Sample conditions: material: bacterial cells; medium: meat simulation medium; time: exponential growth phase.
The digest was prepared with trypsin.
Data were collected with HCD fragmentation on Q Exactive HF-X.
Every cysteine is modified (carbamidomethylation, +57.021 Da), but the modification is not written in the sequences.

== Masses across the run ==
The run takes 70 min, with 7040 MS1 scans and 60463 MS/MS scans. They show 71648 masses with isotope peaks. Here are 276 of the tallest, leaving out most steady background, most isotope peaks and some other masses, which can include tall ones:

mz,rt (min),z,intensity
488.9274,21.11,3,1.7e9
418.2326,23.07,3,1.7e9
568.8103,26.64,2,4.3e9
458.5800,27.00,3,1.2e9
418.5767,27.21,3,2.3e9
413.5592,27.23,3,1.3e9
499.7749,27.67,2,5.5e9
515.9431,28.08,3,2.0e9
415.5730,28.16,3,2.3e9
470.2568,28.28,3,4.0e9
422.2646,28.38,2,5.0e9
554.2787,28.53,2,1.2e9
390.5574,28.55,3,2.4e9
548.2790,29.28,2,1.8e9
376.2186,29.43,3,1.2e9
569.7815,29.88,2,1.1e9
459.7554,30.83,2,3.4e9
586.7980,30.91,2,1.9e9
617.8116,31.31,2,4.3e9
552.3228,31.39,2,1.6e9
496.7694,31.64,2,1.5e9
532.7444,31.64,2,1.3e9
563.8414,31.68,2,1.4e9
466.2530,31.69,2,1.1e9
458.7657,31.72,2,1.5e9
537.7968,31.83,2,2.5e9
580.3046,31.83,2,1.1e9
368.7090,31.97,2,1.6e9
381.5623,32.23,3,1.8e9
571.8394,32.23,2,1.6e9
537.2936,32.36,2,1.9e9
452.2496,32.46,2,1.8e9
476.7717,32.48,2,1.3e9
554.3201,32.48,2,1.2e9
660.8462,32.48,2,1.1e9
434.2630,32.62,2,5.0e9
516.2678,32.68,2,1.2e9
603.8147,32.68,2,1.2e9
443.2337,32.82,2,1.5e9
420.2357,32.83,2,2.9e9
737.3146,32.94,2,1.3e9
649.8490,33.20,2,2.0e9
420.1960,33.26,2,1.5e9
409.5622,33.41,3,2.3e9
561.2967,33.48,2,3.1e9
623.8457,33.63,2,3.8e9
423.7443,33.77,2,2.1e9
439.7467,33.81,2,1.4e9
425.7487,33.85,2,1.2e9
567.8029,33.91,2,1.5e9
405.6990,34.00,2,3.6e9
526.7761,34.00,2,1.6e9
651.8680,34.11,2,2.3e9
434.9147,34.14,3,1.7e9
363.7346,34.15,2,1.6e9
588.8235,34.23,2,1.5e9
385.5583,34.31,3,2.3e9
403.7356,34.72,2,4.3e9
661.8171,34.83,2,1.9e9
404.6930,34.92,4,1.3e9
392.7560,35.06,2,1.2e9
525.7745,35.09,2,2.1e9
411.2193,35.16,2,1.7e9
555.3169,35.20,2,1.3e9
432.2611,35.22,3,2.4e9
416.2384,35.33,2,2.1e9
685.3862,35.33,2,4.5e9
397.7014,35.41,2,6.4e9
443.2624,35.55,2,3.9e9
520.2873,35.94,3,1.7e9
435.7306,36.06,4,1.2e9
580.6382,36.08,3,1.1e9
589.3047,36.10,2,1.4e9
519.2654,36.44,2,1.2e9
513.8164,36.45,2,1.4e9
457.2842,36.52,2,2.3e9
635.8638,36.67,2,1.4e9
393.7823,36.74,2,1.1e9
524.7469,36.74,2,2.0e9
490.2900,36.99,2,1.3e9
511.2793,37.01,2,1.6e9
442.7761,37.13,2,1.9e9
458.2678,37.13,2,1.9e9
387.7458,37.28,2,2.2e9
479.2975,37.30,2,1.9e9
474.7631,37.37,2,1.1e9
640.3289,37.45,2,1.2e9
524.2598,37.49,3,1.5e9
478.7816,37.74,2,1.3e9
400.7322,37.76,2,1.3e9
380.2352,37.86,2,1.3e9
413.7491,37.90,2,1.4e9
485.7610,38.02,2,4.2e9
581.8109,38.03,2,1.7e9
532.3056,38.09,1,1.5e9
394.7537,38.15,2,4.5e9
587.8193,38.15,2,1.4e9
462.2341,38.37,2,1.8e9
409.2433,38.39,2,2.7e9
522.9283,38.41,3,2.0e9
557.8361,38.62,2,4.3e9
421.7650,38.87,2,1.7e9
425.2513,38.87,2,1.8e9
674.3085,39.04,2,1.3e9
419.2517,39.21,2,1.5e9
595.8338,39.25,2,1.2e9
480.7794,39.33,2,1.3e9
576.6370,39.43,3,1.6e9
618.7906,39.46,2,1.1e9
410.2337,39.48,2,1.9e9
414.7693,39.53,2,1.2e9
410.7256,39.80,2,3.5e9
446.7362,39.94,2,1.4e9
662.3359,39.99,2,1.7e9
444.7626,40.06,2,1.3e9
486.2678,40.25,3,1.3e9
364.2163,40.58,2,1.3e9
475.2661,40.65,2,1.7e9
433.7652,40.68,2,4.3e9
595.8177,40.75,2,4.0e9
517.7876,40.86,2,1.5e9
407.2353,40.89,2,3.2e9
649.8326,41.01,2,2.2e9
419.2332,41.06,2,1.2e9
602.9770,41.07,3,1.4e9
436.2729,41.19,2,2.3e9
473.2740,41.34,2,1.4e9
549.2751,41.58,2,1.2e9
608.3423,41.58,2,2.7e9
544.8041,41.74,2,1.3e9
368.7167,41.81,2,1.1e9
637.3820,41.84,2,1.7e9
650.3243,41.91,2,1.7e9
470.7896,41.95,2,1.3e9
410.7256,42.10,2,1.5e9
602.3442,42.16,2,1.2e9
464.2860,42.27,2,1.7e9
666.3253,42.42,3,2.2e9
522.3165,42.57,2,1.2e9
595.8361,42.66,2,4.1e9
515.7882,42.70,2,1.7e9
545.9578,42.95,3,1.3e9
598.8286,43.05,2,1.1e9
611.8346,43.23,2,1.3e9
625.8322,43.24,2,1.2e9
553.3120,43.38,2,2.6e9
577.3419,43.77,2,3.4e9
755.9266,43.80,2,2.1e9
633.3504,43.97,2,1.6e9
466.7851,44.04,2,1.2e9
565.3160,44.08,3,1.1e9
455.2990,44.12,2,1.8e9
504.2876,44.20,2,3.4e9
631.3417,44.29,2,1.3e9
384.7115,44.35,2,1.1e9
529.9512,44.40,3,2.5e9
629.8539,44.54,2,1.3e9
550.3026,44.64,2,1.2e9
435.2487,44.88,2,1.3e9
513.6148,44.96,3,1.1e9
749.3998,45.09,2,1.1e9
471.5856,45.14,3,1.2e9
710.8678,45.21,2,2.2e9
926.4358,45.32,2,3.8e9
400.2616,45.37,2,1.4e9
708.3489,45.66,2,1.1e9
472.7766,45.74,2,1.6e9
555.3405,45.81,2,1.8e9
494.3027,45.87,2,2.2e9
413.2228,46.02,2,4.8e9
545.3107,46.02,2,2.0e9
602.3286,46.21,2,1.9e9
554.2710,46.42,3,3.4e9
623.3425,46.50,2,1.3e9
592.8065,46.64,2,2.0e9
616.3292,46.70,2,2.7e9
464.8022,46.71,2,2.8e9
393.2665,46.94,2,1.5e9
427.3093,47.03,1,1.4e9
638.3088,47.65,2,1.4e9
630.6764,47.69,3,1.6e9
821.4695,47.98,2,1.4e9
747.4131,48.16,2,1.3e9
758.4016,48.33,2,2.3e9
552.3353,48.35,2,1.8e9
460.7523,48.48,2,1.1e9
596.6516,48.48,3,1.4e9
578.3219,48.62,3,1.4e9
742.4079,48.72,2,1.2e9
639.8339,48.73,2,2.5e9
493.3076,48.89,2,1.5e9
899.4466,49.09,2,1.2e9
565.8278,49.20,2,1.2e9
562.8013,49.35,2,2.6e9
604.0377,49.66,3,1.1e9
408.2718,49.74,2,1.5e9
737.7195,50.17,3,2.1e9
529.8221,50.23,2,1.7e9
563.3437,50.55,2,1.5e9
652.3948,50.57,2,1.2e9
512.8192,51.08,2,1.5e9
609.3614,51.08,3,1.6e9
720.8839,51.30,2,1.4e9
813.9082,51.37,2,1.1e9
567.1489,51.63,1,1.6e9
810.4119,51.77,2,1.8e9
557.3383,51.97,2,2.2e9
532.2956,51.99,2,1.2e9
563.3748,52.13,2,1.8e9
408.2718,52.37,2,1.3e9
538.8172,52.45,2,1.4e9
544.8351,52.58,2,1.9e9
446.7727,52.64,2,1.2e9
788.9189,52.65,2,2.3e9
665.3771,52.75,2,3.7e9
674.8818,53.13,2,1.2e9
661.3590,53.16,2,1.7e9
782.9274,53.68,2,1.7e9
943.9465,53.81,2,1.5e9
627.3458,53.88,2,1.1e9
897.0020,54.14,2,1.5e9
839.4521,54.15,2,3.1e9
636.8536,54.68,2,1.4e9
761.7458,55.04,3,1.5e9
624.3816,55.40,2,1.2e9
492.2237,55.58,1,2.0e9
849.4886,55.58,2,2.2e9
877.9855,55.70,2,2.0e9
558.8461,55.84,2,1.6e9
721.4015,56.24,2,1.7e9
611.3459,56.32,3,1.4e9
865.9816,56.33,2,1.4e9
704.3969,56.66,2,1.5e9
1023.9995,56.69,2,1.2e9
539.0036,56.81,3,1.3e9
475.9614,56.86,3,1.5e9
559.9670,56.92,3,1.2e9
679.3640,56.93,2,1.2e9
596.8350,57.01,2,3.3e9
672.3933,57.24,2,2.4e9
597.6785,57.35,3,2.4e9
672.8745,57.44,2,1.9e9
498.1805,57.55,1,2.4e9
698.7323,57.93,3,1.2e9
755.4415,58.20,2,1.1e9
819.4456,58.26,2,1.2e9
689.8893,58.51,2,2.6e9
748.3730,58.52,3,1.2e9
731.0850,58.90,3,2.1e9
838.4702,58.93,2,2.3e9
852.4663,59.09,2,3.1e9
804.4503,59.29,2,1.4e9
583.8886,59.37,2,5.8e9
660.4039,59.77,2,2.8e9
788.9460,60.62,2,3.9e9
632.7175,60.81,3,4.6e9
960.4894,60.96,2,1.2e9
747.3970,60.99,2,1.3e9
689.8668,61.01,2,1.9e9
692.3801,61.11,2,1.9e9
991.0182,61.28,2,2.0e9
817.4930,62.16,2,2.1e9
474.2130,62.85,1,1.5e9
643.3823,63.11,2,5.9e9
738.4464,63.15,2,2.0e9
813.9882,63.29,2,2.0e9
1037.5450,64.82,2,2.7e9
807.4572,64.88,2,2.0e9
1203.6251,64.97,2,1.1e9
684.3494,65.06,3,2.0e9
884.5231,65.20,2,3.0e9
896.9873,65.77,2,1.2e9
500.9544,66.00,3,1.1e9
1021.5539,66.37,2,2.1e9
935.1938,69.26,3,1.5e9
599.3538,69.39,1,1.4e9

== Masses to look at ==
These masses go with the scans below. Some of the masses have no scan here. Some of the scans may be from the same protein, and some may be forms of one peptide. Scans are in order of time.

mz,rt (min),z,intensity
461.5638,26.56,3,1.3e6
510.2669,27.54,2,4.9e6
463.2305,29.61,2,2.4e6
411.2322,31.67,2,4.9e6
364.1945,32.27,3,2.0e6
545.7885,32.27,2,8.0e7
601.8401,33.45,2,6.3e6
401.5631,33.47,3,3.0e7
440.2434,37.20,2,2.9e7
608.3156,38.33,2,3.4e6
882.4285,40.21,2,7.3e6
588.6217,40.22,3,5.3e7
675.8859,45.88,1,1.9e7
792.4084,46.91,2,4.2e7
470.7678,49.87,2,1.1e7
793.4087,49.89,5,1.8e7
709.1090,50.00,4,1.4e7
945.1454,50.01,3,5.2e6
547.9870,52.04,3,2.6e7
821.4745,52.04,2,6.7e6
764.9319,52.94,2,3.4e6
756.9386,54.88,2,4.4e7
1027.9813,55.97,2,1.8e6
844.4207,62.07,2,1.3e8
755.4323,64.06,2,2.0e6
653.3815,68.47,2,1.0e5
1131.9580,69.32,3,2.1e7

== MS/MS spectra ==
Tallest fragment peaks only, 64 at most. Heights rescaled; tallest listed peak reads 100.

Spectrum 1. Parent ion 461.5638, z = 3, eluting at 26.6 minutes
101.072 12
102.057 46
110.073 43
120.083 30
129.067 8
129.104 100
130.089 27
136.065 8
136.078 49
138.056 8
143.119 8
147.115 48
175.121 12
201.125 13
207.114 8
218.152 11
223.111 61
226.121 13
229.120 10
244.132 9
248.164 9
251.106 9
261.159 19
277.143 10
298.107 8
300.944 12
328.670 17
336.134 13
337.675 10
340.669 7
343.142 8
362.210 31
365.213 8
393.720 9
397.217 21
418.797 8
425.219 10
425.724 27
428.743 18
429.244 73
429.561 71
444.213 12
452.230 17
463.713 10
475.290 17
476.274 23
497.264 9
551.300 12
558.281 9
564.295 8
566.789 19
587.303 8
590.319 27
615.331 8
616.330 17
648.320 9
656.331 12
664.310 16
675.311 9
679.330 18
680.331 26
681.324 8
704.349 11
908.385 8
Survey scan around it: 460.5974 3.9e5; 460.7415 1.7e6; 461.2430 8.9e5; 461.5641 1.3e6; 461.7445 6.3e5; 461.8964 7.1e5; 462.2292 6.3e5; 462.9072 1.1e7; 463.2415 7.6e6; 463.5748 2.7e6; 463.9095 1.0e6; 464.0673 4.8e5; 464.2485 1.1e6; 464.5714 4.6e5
Best hit: SYREQEDLTNK (prob. 99%)
Source protein: DegV family protein (CNY62_07040, A0A1D2KJE1)
Fragment matches: y1+ at 147.115 | y2+ at 261.159 | y3+ at 362.210 | y4+ at 475.290 | y5+ at 590.319 | y9++ at 566.789 | y10++ at 648.320 | b2+ at 251.106 | b5+ at 664.310 | b7+ at 908.385 | y1-H2O+ at 129.104 | y1-NH3+ at 130.089 | y2-NH3+ at 244.132 | y9-NH3++ at 558.281 | a2+ at 223.111 | int(DLTN) at 444.213 | imm(Q) at 101.072 | imm(E) at 102.057 | imm(Y) at 136.078

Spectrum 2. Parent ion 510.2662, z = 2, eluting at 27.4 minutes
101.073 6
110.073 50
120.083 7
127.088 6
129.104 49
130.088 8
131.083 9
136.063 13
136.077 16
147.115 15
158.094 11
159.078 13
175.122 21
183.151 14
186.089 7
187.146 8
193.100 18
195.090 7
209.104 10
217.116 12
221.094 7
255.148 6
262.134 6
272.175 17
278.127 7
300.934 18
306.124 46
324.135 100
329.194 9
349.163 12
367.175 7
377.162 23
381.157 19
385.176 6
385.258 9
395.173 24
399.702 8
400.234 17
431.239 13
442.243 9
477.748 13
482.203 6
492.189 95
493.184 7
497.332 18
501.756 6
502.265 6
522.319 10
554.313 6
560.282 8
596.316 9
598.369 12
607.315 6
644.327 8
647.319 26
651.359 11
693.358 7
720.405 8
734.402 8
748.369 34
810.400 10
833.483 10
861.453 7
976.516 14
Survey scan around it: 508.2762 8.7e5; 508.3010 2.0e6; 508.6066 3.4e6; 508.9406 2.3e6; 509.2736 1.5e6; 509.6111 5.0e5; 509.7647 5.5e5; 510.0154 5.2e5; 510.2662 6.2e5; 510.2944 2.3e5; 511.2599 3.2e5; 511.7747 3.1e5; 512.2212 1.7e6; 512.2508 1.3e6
Best hit: SALTSEAANR (prob. 90%)
Source protein: Glycerate 2-kinase (garK, A0A1D2L5K2)
Fragment matches: y1+ at 175.122 | y4+ at 431.239 | y5+ at 560.282 | y6+ at 647.319 | y7+ at 748.369 | y8+ at 861.453 | b2+ at 159.078 | y1-NH3+ at 158.094 | b5-H2O+ at 442.243 | a2+ at 131.083 | p-NH3++ at 501.756

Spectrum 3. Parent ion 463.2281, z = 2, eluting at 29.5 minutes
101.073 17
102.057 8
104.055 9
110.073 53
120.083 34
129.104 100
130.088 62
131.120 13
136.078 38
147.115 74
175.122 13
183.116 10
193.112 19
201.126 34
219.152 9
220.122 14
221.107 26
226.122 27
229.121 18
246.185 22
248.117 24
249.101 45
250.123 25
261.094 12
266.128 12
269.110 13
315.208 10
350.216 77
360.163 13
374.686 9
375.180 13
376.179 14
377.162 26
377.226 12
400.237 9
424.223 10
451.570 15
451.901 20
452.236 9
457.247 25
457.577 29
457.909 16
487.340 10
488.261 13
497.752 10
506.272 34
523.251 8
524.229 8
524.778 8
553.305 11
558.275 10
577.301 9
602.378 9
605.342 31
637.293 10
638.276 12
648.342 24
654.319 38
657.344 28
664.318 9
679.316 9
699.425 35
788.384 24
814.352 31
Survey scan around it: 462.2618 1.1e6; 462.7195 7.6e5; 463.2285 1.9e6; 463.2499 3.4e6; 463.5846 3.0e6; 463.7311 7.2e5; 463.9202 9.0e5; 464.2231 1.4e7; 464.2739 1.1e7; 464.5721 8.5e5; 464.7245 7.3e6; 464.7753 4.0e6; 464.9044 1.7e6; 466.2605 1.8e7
Best hit: HMVYGYR (prob. 90%)
Source protein: Proton transporter component of Na+/H+ antiporter (mrpD, A0A2X0S727)
Fragment matches: y1+ at 175.122 | y4+ at 558.275 | y5+ at 657.344 | y6+ at 788.384 | b2+ at 269.110 | b4++ at 266.128 | imm(M) at 104.055 | imm(H) at 110.073 | imm(Y) at 136.078

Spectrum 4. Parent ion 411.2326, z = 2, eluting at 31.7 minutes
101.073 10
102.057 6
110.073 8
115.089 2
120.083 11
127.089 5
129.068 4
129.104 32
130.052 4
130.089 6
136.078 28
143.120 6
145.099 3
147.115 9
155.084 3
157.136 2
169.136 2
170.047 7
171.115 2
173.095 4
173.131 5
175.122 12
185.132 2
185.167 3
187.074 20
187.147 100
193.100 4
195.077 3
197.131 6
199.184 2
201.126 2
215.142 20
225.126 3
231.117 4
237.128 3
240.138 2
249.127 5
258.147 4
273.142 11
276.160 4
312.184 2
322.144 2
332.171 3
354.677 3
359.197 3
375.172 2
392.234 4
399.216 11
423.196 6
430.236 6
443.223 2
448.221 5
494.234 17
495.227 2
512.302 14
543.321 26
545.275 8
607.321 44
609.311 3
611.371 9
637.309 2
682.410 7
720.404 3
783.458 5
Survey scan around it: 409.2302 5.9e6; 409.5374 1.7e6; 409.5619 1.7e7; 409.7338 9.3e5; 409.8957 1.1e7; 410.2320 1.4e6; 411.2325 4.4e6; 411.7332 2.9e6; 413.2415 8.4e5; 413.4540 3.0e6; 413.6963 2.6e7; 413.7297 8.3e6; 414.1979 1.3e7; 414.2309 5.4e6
Best hit: TLLAM[Oxidation]EK (prob. 99%)
Source protein: Tryptophan--tRNA ligase (trpS, A0A1D2LWH5)
Fragment matches: y1+ at 147.115 | y2+ at 276.160 | y3+ at 423.196 | y4+ at 494.234 | y5+ at 607.321 | y6+ at 720.404 | b2+ at 215.142 | y1-H2O+ at 129.104 | y1-NH3+ at 130.089 | y2-H2O+ at 258.147 | y3-CH4SO+ at 359.197 | y4-CH4SO+ at 430.236 | y5-CH4SO+ at 543.321 | b2-H2O+ at 197.131 | a2+ at 187.147 | int(LAM[Oxidation]) at 332.171 | imm(E) at 102.057

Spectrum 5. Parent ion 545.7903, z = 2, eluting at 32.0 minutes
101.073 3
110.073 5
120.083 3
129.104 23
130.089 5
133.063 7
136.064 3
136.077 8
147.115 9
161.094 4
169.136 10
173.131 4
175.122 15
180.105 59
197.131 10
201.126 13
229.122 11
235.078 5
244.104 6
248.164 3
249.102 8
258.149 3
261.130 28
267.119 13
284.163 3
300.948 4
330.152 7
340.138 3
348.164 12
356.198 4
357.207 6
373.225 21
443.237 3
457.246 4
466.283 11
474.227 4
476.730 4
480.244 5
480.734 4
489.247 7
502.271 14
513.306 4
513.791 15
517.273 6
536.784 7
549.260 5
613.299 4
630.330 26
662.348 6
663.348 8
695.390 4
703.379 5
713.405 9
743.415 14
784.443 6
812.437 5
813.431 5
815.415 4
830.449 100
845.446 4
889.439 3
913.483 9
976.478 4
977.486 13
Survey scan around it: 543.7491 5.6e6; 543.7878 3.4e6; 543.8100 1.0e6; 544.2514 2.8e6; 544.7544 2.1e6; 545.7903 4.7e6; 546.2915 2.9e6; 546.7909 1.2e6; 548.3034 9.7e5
Best hit: IM[Oxidation]SLQEPTR (prob. 99%)
Source protein: Tryptophan--tRNA ligase (trpS, A0A1D2LWH5)
Fragment matches: y1+ at 175.122 | y3+ at 373.225 | y4+ at 502.271 | y5+ at 630.330 | y6+ at 743.415 | y7+ at 830.449 | y8+ at 977.486 | y8++ at 489.247 | b2+ at 261.130 | b3+ at 348.164 | b7+ at 815.415 | y3-NH3+ at 356.198 | y5-NH3+ at 613.299 | y7-H2O+ at 812.437 | y8-CH4SO+ at 913.483 | y8-CH4SO++ at 457.246 | y8-H2O++ at 480.244 | y8-NH3++ at 480.734 | b2-CH4SO+ at 197.131 | b3-CH4SO+ at 284.163 | b3-H2O+ at 330.152 | b4-H2O+ at 443.237 | p-CH4SO++ at 513.791 | p-H2O++ at 536.784 | int(SL-CO) at 173.131 | int(SL) at 201.126 | int(M[Oxidation]S) at 235.078 | imm(Q) at 101.073

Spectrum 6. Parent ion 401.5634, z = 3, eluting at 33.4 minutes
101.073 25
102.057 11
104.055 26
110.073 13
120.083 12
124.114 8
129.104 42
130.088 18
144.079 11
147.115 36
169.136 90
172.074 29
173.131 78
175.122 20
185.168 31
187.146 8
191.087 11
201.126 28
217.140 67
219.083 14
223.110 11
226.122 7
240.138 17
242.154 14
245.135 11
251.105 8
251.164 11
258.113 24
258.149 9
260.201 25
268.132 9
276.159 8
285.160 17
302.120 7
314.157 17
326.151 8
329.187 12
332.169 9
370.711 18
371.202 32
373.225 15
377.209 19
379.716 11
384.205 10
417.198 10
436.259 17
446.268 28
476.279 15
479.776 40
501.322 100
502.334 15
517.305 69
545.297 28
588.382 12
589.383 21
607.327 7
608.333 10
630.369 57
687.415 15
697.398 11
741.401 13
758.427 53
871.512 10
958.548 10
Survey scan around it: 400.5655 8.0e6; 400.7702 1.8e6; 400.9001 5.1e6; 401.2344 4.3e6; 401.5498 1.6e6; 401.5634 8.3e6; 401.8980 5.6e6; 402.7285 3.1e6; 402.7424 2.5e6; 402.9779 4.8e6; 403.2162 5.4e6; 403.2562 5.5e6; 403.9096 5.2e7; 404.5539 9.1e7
Best hit: IMSLQEPTRK (prob. 99%)
Source protein: Tryptophan--tRNA ligase (trpS, A0A1D2LWH5)
Fragment matches: y1+ at 147.115 | y4+ at 501.322 | y4++ at 251.164 | y5+ at 630.369 | y6+ at 758.427 | y6++ at 379.716 | y7+ at 871.512 | y7++ at 436.259 | y8+ at 958.548 | y8++ at 479.776 | y9++ at 545.297 | b2+ at 245.135 | b3+ at 332.169 | y1-H2O+ at 129.104 | y1-NH3+ at 130.088 | y6-NH3+ at 741.401 | y6-H2O++ at 370.711 | y6-NH3++ at 371.202 | b3-H2O+ at 314.157 | a2+ at 217.140 | int(SL-CO) at 173.131 | int(MS-CO) at 191.087 | int(SL) at 201.126 | int(MS) at 219.083 | int(LQ) at 242.154 | int(QE) at 258.113 | int(SLQ) at 329.187 | imm(Q) at 101.073 | imm(E) at 102.057 | imm(M) at 104.055

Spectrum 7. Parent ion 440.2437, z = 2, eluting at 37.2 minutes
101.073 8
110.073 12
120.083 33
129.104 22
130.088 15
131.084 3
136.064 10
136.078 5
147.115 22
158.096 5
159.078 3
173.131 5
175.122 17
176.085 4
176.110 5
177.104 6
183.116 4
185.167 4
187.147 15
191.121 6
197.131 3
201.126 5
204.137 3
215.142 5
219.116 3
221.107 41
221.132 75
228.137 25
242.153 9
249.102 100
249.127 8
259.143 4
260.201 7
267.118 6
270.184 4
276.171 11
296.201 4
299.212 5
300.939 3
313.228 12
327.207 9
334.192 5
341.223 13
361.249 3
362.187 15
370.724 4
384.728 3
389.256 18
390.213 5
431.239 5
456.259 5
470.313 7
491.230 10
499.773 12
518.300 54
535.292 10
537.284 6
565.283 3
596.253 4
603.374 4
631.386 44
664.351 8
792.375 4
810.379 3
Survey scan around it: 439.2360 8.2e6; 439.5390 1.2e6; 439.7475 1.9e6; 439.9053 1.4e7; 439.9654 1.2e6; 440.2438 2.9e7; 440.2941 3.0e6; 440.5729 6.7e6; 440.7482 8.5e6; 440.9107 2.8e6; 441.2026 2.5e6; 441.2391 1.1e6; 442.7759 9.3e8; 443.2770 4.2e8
Best hit: [Gln->pyro-Glu]-QHIELTR (prob. 99%)
Source protein: Tryptophan--tRNA ligase (trpS, A0A1D2LWH5)
Fragment matches: y1+ at 175.122 | y2+ at 276.171 | y3+ at 389.256 | y4+ at 518.300 | y5+ at 631.386 | y6++ at 384.728 | b2+ at 249.102 | b3+ at 362.187 | b4+ at 491.230 | y1-NH3+ at 158.096 | y2-NH3+ at 259.143 | a2+ at 221.107 | a3+ at 334.192 | p-H2O++ at 431.239 | int(LT-CO) at 187.147 | int(LT-H2O) at 197.131 | int(LT) at 215.142 | imm(Q) at 101.073 | imm(H) at 110.073

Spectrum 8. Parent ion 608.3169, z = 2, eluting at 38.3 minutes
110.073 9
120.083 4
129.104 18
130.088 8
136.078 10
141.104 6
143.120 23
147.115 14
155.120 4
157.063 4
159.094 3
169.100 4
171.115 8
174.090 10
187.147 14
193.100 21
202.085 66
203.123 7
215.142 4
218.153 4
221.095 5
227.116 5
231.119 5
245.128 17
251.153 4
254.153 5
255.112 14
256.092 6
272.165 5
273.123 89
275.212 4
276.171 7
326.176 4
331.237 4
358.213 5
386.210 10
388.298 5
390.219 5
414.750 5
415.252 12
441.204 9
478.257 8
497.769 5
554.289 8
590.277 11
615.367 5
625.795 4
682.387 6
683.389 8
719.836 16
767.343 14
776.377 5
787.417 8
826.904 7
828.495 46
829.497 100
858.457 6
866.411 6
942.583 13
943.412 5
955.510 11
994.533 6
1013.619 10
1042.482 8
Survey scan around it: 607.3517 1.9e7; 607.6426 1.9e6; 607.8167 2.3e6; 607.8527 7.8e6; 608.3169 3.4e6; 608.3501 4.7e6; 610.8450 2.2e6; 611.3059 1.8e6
Best hit: GYGDFKTDLAK selected as M+1 (prob. 55%)
Source protein: Tryptophan--tRNA ligase (trpS, A0A1D2LWH5), if the peptide is right
Fragment matches: y1+ at 147.115 | y2+ at 218.153 | y3+ at 331.237 | y9+ at 994.533 | y9++ at 497.769 | b2+ at 221.095 | y1-H2O+ at 129.104 | y1-NH3+ at 130.088 | a2+ at 193.100 | imm(F) at 120.083 | imm(Y) at 136.078

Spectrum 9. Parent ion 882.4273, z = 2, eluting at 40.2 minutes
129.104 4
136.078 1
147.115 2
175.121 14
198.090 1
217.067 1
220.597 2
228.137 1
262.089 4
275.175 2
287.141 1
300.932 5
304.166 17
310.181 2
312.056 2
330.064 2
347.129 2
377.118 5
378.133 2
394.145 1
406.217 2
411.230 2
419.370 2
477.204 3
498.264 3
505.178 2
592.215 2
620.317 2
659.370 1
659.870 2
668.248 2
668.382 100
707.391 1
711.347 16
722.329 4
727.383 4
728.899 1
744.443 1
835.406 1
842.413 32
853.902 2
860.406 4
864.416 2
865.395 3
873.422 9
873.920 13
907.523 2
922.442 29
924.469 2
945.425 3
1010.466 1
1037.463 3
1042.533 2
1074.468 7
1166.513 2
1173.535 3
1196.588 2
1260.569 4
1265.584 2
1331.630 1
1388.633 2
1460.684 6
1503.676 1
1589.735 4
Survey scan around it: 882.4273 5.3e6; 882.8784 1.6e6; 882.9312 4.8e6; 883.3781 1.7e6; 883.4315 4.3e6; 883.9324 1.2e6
Best hit: LNDRVEDSIGTMEER (prob. 99%)
Source protein: DUF1269 domain-containing protein (BTBSAS_230019, A0A1D2KAT2)
Fragment matches: y1+ at 175.121 | y2+ at 304.166 | y7+ at 835.406 | y8+ at 922.442 | y9+ at 1037.463 | y10+ at 1166.513 | y11+ at 1265.584 | y12++ at 711.347 | b2+ at 228.137 | b6+ at 727.383 | b7+ at 842.413 | b9+ at 1042.533 | b12+ at 1331.630 | b13+ at 1460.684 | b14+ at 1589.735 | y2-NH3+ at 287.141 | b13-NH3++ at 722.329 | p-H2O++ at 873.422 | p-NH3++ at 873.920

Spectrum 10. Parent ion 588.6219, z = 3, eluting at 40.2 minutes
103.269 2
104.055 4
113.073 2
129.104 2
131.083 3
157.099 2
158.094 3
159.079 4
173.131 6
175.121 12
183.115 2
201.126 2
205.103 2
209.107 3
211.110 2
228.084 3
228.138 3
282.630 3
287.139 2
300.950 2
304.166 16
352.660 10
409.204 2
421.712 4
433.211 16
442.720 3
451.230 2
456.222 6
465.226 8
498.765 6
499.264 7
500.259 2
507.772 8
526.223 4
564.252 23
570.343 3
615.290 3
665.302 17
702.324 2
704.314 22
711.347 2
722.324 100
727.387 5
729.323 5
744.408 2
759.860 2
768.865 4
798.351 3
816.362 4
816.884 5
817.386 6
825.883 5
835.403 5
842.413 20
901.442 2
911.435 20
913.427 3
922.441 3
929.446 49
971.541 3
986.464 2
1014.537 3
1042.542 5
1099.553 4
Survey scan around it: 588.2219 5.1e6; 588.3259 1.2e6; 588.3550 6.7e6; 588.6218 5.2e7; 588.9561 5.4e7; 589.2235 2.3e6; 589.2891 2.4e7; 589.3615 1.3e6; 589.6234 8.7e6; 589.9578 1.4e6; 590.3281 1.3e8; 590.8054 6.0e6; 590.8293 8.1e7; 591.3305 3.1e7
Same neutral mass as scan 9, at another charge and at about the same time. Recurring here: scan 9's b2+, b6+, b7+, y1+, y2+, y7+, y8+ and y12++.
Best hit: LNDRVEDSIGTMEER (prob. 99%)
Source protein: DUF1269 domain-containing protein (BTBSAS_230019, A0A1D2KAT2)
Fragment matches: y1+ at 175.121 | y2+ at 304.166 | y3+ at 433.211 | y4+ at 564.252 | y4++ at 282.630 | y5+ at 665.302 | y6+ at 722.324 | y7+ at 835.403 | y8+ at 922.441 | y12++ at 711.347 | y13++ at 768.865 | y14++ at 825.883 | b2+ at 228.138 | b4+ at 499.264 | b6+ at 727.387 | b7+ at 842.413 | b7++ at 421.712 | b8+ at 929.446 | b8++ at 465.226 | b10+ at 1099.553 | y1-NH3+ at 158.094 | y2-NH3+ at 287.139 | y6-H2O+ at 704.314 | y6-H2O++ at 352.660 | y7-H2O++ at 409.204 | y13-H2O++ at 759.860 | y14-H2O++ at 816.884 | b2-NH3+ at 211.110 | b8-H2O+ at 911.435 | b8-H2O++ at 456.222 | int(GT-CO) at 131.083 | int(GT) at 159.079 | int(SI-CO) at 173.131 | int(SI-H2O) at 183.115 | int(SI) at 201.126 | imm(M) at 104.055 | y14-H2O++ isotope at 817.386

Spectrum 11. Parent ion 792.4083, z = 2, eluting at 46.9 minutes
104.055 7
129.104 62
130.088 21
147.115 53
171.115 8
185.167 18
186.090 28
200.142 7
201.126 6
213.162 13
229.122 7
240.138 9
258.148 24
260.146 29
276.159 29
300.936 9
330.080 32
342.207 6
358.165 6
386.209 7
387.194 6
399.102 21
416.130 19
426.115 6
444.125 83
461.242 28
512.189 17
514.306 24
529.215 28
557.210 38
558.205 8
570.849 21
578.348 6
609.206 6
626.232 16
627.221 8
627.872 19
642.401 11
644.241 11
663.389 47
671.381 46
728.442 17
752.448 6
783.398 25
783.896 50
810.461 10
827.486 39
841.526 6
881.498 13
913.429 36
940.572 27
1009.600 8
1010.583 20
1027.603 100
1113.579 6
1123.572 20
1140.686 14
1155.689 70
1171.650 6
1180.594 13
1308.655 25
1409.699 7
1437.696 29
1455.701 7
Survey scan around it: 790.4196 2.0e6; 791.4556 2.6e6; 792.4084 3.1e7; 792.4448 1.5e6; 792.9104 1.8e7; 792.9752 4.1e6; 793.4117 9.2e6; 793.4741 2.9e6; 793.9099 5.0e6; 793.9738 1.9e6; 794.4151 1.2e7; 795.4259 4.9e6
Best hit: VEELFAEVYKNDK (prob. 45%)
Source protein: DegV family protein (CNY62_07040, A0A1D2KJE1), if the peptide is right
Fragment matches: y1+ at 147.115 | y9+ at 1113.579 | b2+ at 229.122 | b3+ at 358.165 | b12+ at 1437.696 | y1-H2O+ at 129.104 | y1-NH3+ at 130.088 | a2+ at 201.126 | p-H2O++ at 783.398 | p-NH3++ at 783.896
Likely interfering peptide: VIEANSELPNGSLIK/2 at m/z 792.45, with b2+ at 213.162 | b3+ at 342.207 | y7+ at 728.442 | y8+ at 841.526 | y11+ at 1171.650

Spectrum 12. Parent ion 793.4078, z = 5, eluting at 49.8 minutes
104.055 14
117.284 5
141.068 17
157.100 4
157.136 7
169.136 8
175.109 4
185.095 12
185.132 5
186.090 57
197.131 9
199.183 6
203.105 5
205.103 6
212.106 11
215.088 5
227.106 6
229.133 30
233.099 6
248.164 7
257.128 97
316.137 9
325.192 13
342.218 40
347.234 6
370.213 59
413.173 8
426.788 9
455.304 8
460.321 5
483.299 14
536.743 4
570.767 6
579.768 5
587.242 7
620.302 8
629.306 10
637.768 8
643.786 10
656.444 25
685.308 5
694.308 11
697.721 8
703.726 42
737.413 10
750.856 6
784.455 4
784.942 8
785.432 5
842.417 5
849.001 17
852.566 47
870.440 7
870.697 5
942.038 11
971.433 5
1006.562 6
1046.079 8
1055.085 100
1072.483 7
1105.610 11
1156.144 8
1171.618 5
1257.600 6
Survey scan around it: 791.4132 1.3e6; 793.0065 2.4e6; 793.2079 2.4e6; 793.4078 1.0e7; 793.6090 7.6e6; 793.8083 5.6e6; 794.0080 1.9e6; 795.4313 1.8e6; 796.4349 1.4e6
Best hit: GGYAIIFADHGN[Deamidated]SETMTTPEGNPHTAHTTVPVPVIVTK selected as M+2 (prob. 25%) or GGYAIIFADHGNSETMTTPEGN[Deamidated]PHTAHTTVPVPVIVTK selected as M+2 (prob. 20%) or GGYAIIFADHGNSETMTTPEGNPHTAHTTVPVPVIVTK selected as M+3 (prob. 10%)
The 1 Da shift has two readings: isotope or deamidation.
Source protein: 2,3-bisphosphoglycerate-independent phosphoglycerate mutase (gpmI, A0AAW9K1F3, Carnobacterium maltaromaticum), if the peptide is right
Fragment matches (best match): y2+ at 248.164 | y3+ at 347.234 | y4+ at 460.321 | y6+ at 656.444 | y8+ at 852.566 | y8++ at 426.788 | y16++ at 849.001 | imm(M) at 104.055

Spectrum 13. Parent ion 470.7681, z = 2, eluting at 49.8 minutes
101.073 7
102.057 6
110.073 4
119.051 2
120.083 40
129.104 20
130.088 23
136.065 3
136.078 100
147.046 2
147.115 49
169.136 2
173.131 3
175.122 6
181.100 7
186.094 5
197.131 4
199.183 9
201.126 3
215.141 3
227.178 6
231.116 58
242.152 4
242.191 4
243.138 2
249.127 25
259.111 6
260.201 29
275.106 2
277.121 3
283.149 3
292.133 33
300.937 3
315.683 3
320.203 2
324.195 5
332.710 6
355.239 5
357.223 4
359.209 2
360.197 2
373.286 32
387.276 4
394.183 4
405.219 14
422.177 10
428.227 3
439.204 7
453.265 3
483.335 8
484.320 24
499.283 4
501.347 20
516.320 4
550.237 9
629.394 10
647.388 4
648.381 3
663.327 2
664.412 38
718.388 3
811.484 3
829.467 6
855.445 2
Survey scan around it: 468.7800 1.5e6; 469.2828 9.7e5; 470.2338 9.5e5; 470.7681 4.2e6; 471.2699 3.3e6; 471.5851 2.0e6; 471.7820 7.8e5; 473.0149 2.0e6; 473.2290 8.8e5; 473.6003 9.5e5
Best hit: EFYQLLK (prob. 99%)
Source protein: DegV family protein (CNY62_07040, A0A1D2KJE1)
Fragment matches: y1+ at 147.115 | y2+ at 260.201 | y3+ at 373.286 | y4+ at 501.347 | y5+ at 664.412 | y5++ at 332.710 | y6+ at 811.484 | b2+ at 277.121 | y1-H2O+ at 129.104 | y1-NH3+ at 130.088 | y2-H2O+ at 242.191 | y4-H2O+ at 483.335 | y4-NH3+ at 484.320 | y5-NH3+ at 647.388 | y5-NH3++ at 324.195 | b2-H2O+ at 259.111 | b3-H2O+ at 422.177 | b4-H2O+ at 550.237 | b5-H2O+ at 663.327 | a1+ at 102.057 | a2+ at 249.127 | int(LL-CO) at 199.183 | int(LL) at 227.178 | int(QL) at 242.152 | int(YQ) at 292.133 | int(QLL) at 355.239 | int(YQL) at 405.219 | int(FYQ) at 439.204 | imm(Q) at 101.073 | imm(F) at 120.083 | imm(Y) at 136.078

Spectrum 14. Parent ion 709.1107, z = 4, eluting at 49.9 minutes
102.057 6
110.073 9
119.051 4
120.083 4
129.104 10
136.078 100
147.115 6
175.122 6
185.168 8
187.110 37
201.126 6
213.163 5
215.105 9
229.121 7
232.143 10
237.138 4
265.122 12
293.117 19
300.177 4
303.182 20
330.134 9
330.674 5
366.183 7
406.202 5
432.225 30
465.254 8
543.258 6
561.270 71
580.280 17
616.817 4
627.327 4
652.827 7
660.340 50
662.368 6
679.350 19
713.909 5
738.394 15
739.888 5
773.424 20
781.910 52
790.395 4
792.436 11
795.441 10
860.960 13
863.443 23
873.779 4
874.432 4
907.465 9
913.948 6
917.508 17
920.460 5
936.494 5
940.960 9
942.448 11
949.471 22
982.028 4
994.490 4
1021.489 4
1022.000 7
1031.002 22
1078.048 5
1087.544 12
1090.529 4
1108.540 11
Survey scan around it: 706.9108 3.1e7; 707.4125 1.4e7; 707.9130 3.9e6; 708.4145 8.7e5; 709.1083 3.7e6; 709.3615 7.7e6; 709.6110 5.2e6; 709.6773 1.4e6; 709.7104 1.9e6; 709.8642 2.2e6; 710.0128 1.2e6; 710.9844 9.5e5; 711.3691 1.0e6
Best hit: DVDIHVIDSNYSSRPQAYLVEEAGR (prob. 99%)
Source protein: DegV family protein (CNY62_07040, A0A1D2KJE1)
Fragment matches: y1+ at 175.122 | y2+ at 232.143 | y3+ at 303.182 | y4+ at 432.225 | y5+ at 561.270 | y6+ at 660.340 | y6++ at 330.674 | y7+ at 773.424 | y8+ at 936.494 | y13++ at 738.394 | y14++ at 781.910 | y15++ at 863.443 | y16++ at 920.460 | y18++ at 1021.489 | y19++ at 1078.048 | y23+++ at 873.779 | b2+ at 215.105 | b3+ at 330.134 | b5+ at 580.280 | b6+ at 679.350 | b7+ at 792.436 | b8+ at 907.465 | b9+ at 994.490 | b10+ at 1108.540 | b16++ at 913.948 | b17++ at 949.471 | b18++ at 1031.002 | b19++ at 1087.544 | y5-H2O+ at 543.258 | b10-H2O+ at 1090.529 | b17-NH3++ at 940.960 | b18-H2O++ at 1022.000 | a2+ at 187.110 | int(VI-CO) at 185.168 | int(DI-CO) at 201.126 | int(VI) at 213.163 | int(DI) at 229.121 | int(HV) at 237.138 | int(DIH) at 366.183 | int(VDIH) at 465.254 | imm(E) at 102.057 | imm(H) at 110.073 | imm(Y) at 136.078

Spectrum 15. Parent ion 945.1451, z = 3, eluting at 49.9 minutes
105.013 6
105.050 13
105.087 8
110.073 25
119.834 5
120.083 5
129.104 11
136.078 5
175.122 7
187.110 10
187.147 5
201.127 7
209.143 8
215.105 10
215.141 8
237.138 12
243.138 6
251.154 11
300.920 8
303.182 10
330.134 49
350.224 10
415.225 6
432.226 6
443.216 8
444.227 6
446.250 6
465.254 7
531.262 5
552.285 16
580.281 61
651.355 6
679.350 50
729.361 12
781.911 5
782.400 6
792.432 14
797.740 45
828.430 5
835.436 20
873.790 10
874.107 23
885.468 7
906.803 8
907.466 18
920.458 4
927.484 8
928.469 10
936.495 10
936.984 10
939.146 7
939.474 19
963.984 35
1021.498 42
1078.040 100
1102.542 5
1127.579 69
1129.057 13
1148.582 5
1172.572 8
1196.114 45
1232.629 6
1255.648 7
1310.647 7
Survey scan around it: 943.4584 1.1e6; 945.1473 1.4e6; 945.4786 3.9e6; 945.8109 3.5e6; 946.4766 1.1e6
The same neutral mass as scan 14, in a different charge state and at about the same time. Shared peaks include scan 14's y1+, y3+, y4+, y8+, y14++, y16++, y18++ and y19++.
Best hit: DVDIHVIDSNYSSRPQAYLVEEAGR (prob. 99%)
Source protein: DegV family protein (CNY62_07040, A0A1D2KJE1)
Fragment matches: y1+ at 175.122 | y3+ at 303.182 | y4+ at 432.226 | y8+ at 936.495 | y14++ at 781.911 | y16++ at 920.458 | y17++ at 963.984 | y18++ at 1021.498 | y19++ at 1078.040 | y20++ at 1127.579 | y21++ at 1196.114 | y22+++ at 835.436 | y24+++ at 906.803 | b2+ at 215.105 | b3+ at 330.134 | b4+ at 443.216 | b5+ at 580.281 | b6+ at 679.350 | b7+ at 792.432 | b8+ at 907.466 | a2+ at 187.110 | a4+ at 415.225 | a5+ at 552.285 | a6+ at 651.355 | p-H2O+++ at 939.146 | p-NH3+++ at 939.474 | int(HV-CO) at 209.143 | int(HV) at 237.138 | int(IH) at 251.154 | int(IHV) at 350.224 | int(VDIH) at 465.254 | imm(H) at 110.073 | imm(Y) at 136.078

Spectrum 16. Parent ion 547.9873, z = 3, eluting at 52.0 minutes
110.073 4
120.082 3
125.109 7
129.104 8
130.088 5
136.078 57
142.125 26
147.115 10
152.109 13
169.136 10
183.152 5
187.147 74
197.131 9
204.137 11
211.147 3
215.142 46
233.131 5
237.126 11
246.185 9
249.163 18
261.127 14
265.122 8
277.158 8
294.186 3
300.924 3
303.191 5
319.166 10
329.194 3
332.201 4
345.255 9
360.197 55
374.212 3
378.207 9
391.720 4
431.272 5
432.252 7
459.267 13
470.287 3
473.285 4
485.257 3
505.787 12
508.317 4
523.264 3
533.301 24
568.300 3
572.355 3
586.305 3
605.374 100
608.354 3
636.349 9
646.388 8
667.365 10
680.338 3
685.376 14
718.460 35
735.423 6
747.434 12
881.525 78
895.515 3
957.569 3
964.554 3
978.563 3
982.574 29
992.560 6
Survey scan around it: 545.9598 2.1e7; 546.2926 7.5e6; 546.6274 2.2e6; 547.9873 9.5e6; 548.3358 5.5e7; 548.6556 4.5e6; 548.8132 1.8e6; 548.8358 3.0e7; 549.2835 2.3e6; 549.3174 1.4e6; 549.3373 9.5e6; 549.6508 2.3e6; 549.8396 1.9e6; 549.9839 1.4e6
Best hit: YAIHTVPLTITIDGK (prob. 99%)
Source protein: DegV family protein (CNY62_07040, A0A1D2KJE1)
Fragment matches: y1+ at 147.115 | y2+ at 204.137 | y3+ at 319.166 | y4+ at 432.252 | y5+ at 533.301 | y6+ at 646.388 | y7+ at 747.434 | y9+ at 957.569 | b4+ at 485.257 | b5+ at 586.305 | b6+ at 685.376 | b7++ at 391.720 | b8+ at 895.515 | y1-H2O+ at 129.104 | y1-NH3+ at 130.088 | y9-H2O++ at 470.287 | b5-H2O+ at 568.300 | b6-H2O+ at 667.365 | b9-H2O+ at 978.563 | imm(H) at 110.073 | imm(Y) at 136.078

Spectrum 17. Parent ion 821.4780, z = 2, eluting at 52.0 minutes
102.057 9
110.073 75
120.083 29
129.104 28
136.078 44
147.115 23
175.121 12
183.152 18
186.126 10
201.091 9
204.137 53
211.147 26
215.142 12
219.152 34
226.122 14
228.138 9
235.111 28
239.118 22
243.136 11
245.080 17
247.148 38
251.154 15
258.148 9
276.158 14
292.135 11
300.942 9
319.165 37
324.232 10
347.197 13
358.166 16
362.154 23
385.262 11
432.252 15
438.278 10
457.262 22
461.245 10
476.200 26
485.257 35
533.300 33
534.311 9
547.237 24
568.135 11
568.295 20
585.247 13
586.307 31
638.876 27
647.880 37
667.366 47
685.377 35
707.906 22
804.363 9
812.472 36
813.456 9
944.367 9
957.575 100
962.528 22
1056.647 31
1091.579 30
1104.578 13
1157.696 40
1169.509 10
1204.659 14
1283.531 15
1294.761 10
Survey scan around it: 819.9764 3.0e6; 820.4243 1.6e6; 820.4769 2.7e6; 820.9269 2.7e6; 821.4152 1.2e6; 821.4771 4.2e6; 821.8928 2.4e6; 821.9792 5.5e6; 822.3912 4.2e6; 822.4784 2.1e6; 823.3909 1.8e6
The same neutral mass as scan 16, in a different charge state and at about the same time. Recurring here: scan 16's b5+, b6+, y1+, y2+, y3+, y4+, y5+ and y9+.
Best hit: YAIHTVPLTITIDGK (prob. 99%)
Source protein: DegV family protein (CNY62_07040, A0A1D2KJE1)
Fragment matches: y1+ at 147.115 | y2+ at 204.137 | y3+ at 319.165 | y4+ at 432.252 | y5+ at 533.300 | y9+ at 957.575 | y10+ at 1056.647 | y11+ at 1157.696 | y12+ at 1294.761 | y12++ at 647.880 | b2+ at 235.111 | b4+ at 485.257 | b5+ at 586.307 | b6+ at 685.377 | y1-H2O+ at 129.104 | y2-H2O+ at 186.126 | y12-H2O++ at 638.876 | b5-H2O+ at 568.295 | b6-H2O+ at 667.366 | a4+ at 457.262 | p-H2O++ at 812.472 | int(PL-CO) at 183.152 | int(PL) at 211.147 | int(LT) at 215.142 | int(HT) at 239.118 | int(IH) at 251.154 | imm(H) at 110.073 | imm(Y) at 136.078

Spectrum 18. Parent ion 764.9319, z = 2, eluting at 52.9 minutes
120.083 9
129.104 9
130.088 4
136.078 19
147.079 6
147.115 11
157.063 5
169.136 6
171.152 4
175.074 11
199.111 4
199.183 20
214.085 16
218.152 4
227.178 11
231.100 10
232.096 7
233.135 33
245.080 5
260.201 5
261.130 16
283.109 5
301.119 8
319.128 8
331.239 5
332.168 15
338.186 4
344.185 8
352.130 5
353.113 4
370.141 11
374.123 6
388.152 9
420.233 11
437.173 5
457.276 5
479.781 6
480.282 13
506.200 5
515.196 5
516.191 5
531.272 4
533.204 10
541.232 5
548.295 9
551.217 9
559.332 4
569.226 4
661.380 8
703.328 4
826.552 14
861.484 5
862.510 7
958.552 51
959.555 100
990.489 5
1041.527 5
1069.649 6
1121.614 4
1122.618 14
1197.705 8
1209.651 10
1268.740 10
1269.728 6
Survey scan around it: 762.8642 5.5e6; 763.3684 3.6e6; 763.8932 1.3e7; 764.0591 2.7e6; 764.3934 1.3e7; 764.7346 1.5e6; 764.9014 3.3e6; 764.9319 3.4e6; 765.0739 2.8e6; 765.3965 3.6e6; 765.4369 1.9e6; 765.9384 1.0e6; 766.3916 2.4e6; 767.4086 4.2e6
Best hit: M[Oxidation]IAQDQPITAILAK (prob. 90%)
Source protein: DegV family protein (CNY62_07040, A0A1D2KJE1)
Fragment matches: y1+ at 147.115 | y2+ at 218.152 | y3+ at 331.239 | y8+ at 826.552 | y10+ at 1069.649 | y11+ at 1197.705 | y12+ at 1268.740 | b2+ at 261.130 | b3+ at 332.168 | y1-H2O+ at 129.104 | y1-NH3+ at 130.088 | a2+ at 233.135
Likely interfering peptide: SSGSSYPSLLQCLK/2 at m/z 763.89, with b2+ at 175.074 | b3+ at 232.096 | y2+ at 260.201 | b4+ at 319.128 | y3+ at 420.233 | y4+ at 548.295 | b6+ at 569.226 | y5+ at 661.380 | y8+ at 958.552 | y9+ at 1121.614

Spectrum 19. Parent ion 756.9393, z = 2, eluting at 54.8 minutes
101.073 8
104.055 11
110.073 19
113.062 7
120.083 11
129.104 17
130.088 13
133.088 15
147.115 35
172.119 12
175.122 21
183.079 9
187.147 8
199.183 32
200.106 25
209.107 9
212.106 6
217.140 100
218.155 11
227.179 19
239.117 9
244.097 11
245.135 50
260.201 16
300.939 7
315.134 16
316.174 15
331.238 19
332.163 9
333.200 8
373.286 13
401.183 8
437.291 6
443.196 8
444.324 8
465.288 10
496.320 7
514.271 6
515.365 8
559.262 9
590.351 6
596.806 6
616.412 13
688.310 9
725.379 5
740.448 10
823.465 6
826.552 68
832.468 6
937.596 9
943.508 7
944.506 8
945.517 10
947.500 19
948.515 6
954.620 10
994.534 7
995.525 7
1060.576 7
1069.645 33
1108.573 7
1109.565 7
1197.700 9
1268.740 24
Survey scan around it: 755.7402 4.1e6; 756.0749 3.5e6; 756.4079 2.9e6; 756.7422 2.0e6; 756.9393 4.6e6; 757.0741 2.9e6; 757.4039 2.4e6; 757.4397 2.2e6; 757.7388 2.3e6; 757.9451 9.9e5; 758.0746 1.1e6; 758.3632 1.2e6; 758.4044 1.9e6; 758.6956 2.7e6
Compared with scan 18, this peptide measures about 15.99 Da lighter. Recurring here: that scan's y1+, y2+, y3+, y8+, y10+, y11+ and y12+. Moved by the same mass: that scan's b3+ to 316.174.
Best hit: MIAQDQPITAILAK (prob. 99%)
Source protein: DegV family protein (CNY62_07040, A0A1D2KJE1)
Fragment matches: y1+ at 147.115 | y2+ at 218.155 | y3+ at 331.238 | y4+ at 444.324 | y5+ at 515.365 | y6+ at 616.412 | y8+ at 826.552 | y9+ at 954.620 | y10+ at 1069.645 | y11+ at 1197.700 | y12+ at 1268.740 | b2+ at 245.135 | b3+ at 316.174 | b5+ at 559.262 | y1-H2O+ at 129.104 | y1-NH3+ at 130.088 | y11-H2O++ at 590.351 | a2+ at 217.140 | int(IL-CO) at 199.183 | int(AQ) at 200.106 | int(IL) at 227.179 | int(QD) at 244.097 | int(AQD) at 315.134 | int(AQDQ) at 443.196 | int(PITAI) at 496.320 | imm(Q) at 101.073 | imm(M) at 104.055

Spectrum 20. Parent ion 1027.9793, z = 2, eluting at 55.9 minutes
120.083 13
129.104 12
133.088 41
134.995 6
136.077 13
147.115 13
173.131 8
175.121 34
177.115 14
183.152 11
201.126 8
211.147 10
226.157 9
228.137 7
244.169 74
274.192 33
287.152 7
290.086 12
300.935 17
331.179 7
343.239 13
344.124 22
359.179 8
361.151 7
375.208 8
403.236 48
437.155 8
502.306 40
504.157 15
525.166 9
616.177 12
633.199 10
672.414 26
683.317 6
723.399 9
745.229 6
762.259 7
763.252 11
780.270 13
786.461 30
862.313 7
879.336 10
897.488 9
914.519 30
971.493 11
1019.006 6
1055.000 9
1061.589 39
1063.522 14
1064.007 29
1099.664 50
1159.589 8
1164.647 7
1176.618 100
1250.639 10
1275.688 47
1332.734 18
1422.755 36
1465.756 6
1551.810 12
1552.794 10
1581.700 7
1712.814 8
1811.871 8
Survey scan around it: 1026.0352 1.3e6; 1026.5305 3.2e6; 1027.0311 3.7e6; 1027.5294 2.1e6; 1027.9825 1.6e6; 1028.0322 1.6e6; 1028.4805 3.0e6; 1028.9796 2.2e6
Best hit: DGGNCEFVDFQNGIVEVR (prob. 99%)
Source protein: Putative iron-sulfur scaffold protein (BTBSAS_220035, A0A2X0QWM5)
Fragment matches: y1+ at 175.121 | y2+ at 274.192 | y3+ at 403.236 | y4+ at 502.306 | y6+ at 672.414 | y7+ at 786.461 | y8+ at 914.519 | y9+ at 1061.589 | y10+ at 1176.618 | y11+ at 1275.688 | y12+ at 1422.755 | y13+ at 1551.810 | b4+ at 344.124 | b5+ at 504.157 | b6+ at 633.199 | b7+ at 780.270 | b8+ at 879.336 | y8-NH3+ at 897.488 | y10-NH3+ at 1159.589 | b6-NH3+ at 616.177 | b7-H2O+ at 762.259 | b7-NH3+ at 763.252 | b8-NH3+ at 862.313 | int(CE) at 290.086 | int(CEF) at 437.155 | imm(F) at 120.083

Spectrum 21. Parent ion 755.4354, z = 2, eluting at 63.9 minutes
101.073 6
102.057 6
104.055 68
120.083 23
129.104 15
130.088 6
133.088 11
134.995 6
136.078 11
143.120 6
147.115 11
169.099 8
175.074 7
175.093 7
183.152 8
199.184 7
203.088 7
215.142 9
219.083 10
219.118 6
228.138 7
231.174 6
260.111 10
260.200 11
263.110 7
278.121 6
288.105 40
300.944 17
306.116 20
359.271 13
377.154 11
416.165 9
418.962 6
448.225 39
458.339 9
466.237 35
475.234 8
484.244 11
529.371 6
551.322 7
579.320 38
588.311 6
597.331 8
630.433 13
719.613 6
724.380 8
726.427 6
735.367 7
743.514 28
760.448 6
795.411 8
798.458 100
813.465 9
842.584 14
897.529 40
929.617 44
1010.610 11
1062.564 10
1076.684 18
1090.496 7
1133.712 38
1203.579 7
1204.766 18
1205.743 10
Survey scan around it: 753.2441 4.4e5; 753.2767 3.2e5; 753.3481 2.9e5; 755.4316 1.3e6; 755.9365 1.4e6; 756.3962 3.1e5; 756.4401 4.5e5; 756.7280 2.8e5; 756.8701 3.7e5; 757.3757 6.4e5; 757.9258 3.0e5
Best hit: SSMAGFSVLTAVVLK (prob. 99%)
Source protein: DUF1269 domain-containing protein (BTBSAS_230019, A0A1D2KAT2)
Fragment matches: y1+ at 147.115 | y2+ at 260.200 | y3+ at 359.271 | y4+ at 458.339 | y6+ at 630.433 | y7+ at 743.514 | y8+ at 842.584 | y9+ at 929.617 | y10+ at 1076.684 | y11+ at 1133.712 | b2+ at 175.074 | b3+ at 306.116 | b4+ at 377.154 | y1-H2O+ at 129.104 | y1-NH3+ at 130.088 | b3-H2O+ at 288.105 | b5-H2O+ at 416.165 | a3+ at 278.121 | int(MAG) at 260.111 | imm(M) at 104.055 | imm(F) at 120.083

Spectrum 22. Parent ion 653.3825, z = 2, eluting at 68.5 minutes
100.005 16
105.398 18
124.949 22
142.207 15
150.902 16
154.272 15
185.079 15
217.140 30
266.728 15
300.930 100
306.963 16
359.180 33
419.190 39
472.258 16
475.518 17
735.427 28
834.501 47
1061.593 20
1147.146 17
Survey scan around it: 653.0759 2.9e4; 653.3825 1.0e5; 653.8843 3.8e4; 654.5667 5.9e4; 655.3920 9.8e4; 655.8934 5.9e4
Best hit: MINIVSVLFNR (prob. 90%)
Source protein: DUF1269 domain-containing protein (BTBSAS_230019, A0A1D2KAT2)
Fragment matches: y6+ at 735.427 | y9+ at 1061.593 | b3+ at 359.180 | b4+ at 472.258 | a2+ at 217.140

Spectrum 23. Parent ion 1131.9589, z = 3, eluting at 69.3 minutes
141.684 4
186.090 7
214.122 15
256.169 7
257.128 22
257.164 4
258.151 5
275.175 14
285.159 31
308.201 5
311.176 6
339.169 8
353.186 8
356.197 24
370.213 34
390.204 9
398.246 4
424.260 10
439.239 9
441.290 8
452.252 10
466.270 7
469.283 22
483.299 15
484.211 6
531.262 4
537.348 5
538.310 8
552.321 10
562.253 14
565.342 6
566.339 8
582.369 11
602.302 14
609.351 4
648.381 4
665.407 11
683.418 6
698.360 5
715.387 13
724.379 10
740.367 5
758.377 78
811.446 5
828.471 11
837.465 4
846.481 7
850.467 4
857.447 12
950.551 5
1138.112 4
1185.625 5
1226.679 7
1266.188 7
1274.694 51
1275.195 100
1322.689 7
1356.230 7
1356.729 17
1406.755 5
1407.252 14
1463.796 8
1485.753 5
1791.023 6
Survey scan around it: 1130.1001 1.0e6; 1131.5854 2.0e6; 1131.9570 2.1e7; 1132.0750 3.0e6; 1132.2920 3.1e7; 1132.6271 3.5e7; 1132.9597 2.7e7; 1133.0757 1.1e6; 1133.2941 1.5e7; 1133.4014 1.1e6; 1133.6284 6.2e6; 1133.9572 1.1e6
Best hit: VNAALLTYPPLMVADILLYHTNIVPVGDDQK (prob. 99%)
Source protein: Tryptophan--tRNA ligase (trpS, A0A1D2LWH5)
Fragment matches: y2+ at 275.175 | y3+ at 390.204 | y5+ at 562.253 | y7+ at 758.377 | y8+ at 857.447 | y11+ at 1185.625 | y12+ at 1322.689 | y13+ at 1485.753 | y23++ at 1274.694 | y24++ at 1356.230 | y25++ at 1406.755 | b2+ at 214.122 | b3+ at 285.159 | b4+ at 356.197 | b5+ at 469.283 | b6+ at 582.369 | b7+ at 683.418 | b8+ at 846.481 | y2-NH3+ at 258.151 | y7-H2O+ at 740.367 | y23-NH3++ at 1266.188 | b4-NH3+ at 339.169 | b5-NH3+ at 452.252 | b6-NH3+ at 565.342 | b7-H2O+ at 665.407 | b8-H2O+ at 828.471 | a3+ at 257.164 | a5+ at 441.290 | int(NA) at 186.090 | int(AAL) at 256.169 | int(NAA) at 257.128 | int(PPL) at 308.201 | int(NAAL) at 370.213 | int(NIVP) at 424.260 | int(PVGDD) at 484.211 | int(PPLMV) at 538.310 | int(PPLMVA) at 609.351 | y23++ isotope at 1275.195 | y24++ isotope at 1356.729 | y25++ isotope at 1407.252

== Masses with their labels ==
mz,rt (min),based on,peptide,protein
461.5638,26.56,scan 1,SYREQEDLTNK,DegV family protein (A0A1D2KJE1)
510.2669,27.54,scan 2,SALTSEAANR,garK
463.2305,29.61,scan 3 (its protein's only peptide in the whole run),HMVYGYR,mrpD (rests on one peptide)
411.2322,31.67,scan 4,TLLAM[Oxidation]EK,trpS
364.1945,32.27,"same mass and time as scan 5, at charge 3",IM[Oxidation]SLQEPTR,trpS
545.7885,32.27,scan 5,IM[Oxidation]SLQEPTR,trpS
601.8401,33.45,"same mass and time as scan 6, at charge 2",IMSLQEPTRK,trpS
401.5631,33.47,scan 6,IMSLQEPTRK,trpS
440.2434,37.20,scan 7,[Gln->pyro-Glu]-QHIELTR,trpS
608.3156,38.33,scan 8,GYGDFKTDLAK selected as M+1 (uncertain),"trpS, if the peptide is right"
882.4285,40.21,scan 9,LNDRVEDSIGTMEER,DUF1269 domain-containing protein (A0A1D2KAT2)
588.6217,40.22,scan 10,LNDRVEDSIGTMEER,DUF1269 domain-containing protein (A0A1D2KAT2)
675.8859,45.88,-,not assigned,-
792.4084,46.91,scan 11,VEELFAEVYKNDK (only a guess),"DegV family protein (A0A1D2KJE1), if the peptide is right"
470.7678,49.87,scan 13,EFYQLLK,DegV family protein (A0A1D2KJE1)
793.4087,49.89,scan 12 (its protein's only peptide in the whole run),GGYAIIFADHGN[Deamidated]SETMTTPEGNPHTAHTTVPVPVIVTK selected as M+2 (only a guess),"gpmI, if the peptide is right (rests on one peptide)"
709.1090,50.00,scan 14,DVDIHVIDSNYSSRPQAYLVEEAGR,DegV family protein (A0A1D2KJE1)
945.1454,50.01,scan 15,DVDIHVIDSNYSSRPQAYLVEEAGR,DegV family protein (A0A1D2KJE1)
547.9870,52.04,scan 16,YAIHTVPLTITIDGK,DegV family protein (A0A1D2KJE1)
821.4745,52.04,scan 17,YAIHTVPLTITIDGK,DegV family protein (A0A1D2KJE1)
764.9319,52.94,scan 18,M[Oxidation]IAQDQPITAILAK,DegV family protein (A0A1D2KJE1)
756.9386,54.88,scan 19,MIAQDQPITAILAK,DegV family protein (A0A1D2KJE1)
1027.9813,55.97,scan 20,DGGNCEFVDFQNGIVEVR,Putative iron-sulfur scaffold protein (A0A2X0QWM5)
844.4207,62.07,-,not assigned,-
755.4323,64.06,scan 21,SSMAGFSVLTAVVLK,DUF1269 domain-containing protein (A0A1D2KAT2)
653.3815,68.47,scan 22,MINIVSVLFNR,DUF1269 domain-containing protein (A0A1D2KAT2)
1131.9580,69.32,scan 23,VNAALLTYPPLMVADILLYHTNIVPVGDDQK,trpS

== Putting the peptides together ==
- Scans 1, 13, 14, 15, 16, 17, 18 and 19: 5 peptides of DegV family protein (CNY62_07040, A0A1D2KJE1). These scans cover residues 21-53 and 108-146 of its 280 residues. Scan 11 may belong here too.
- Scans 4, 5, 6, 7 and 23: 5 peptides of Tryptophan--tRNA ligase (trpS, A0A1D2LWH5). These scans cover residues 119-156, 184-193 and 315-321 of its 328 residues. Scan 8 may belong here too.
- Scans 9, 10, 21 and 22: 3 peptides of DUF1269 domain-containing protein (BTBSAS_230019, A0A1D2KAT2). These scans cover residues 1-11, 24-38 and 175-189 of its 196 residues.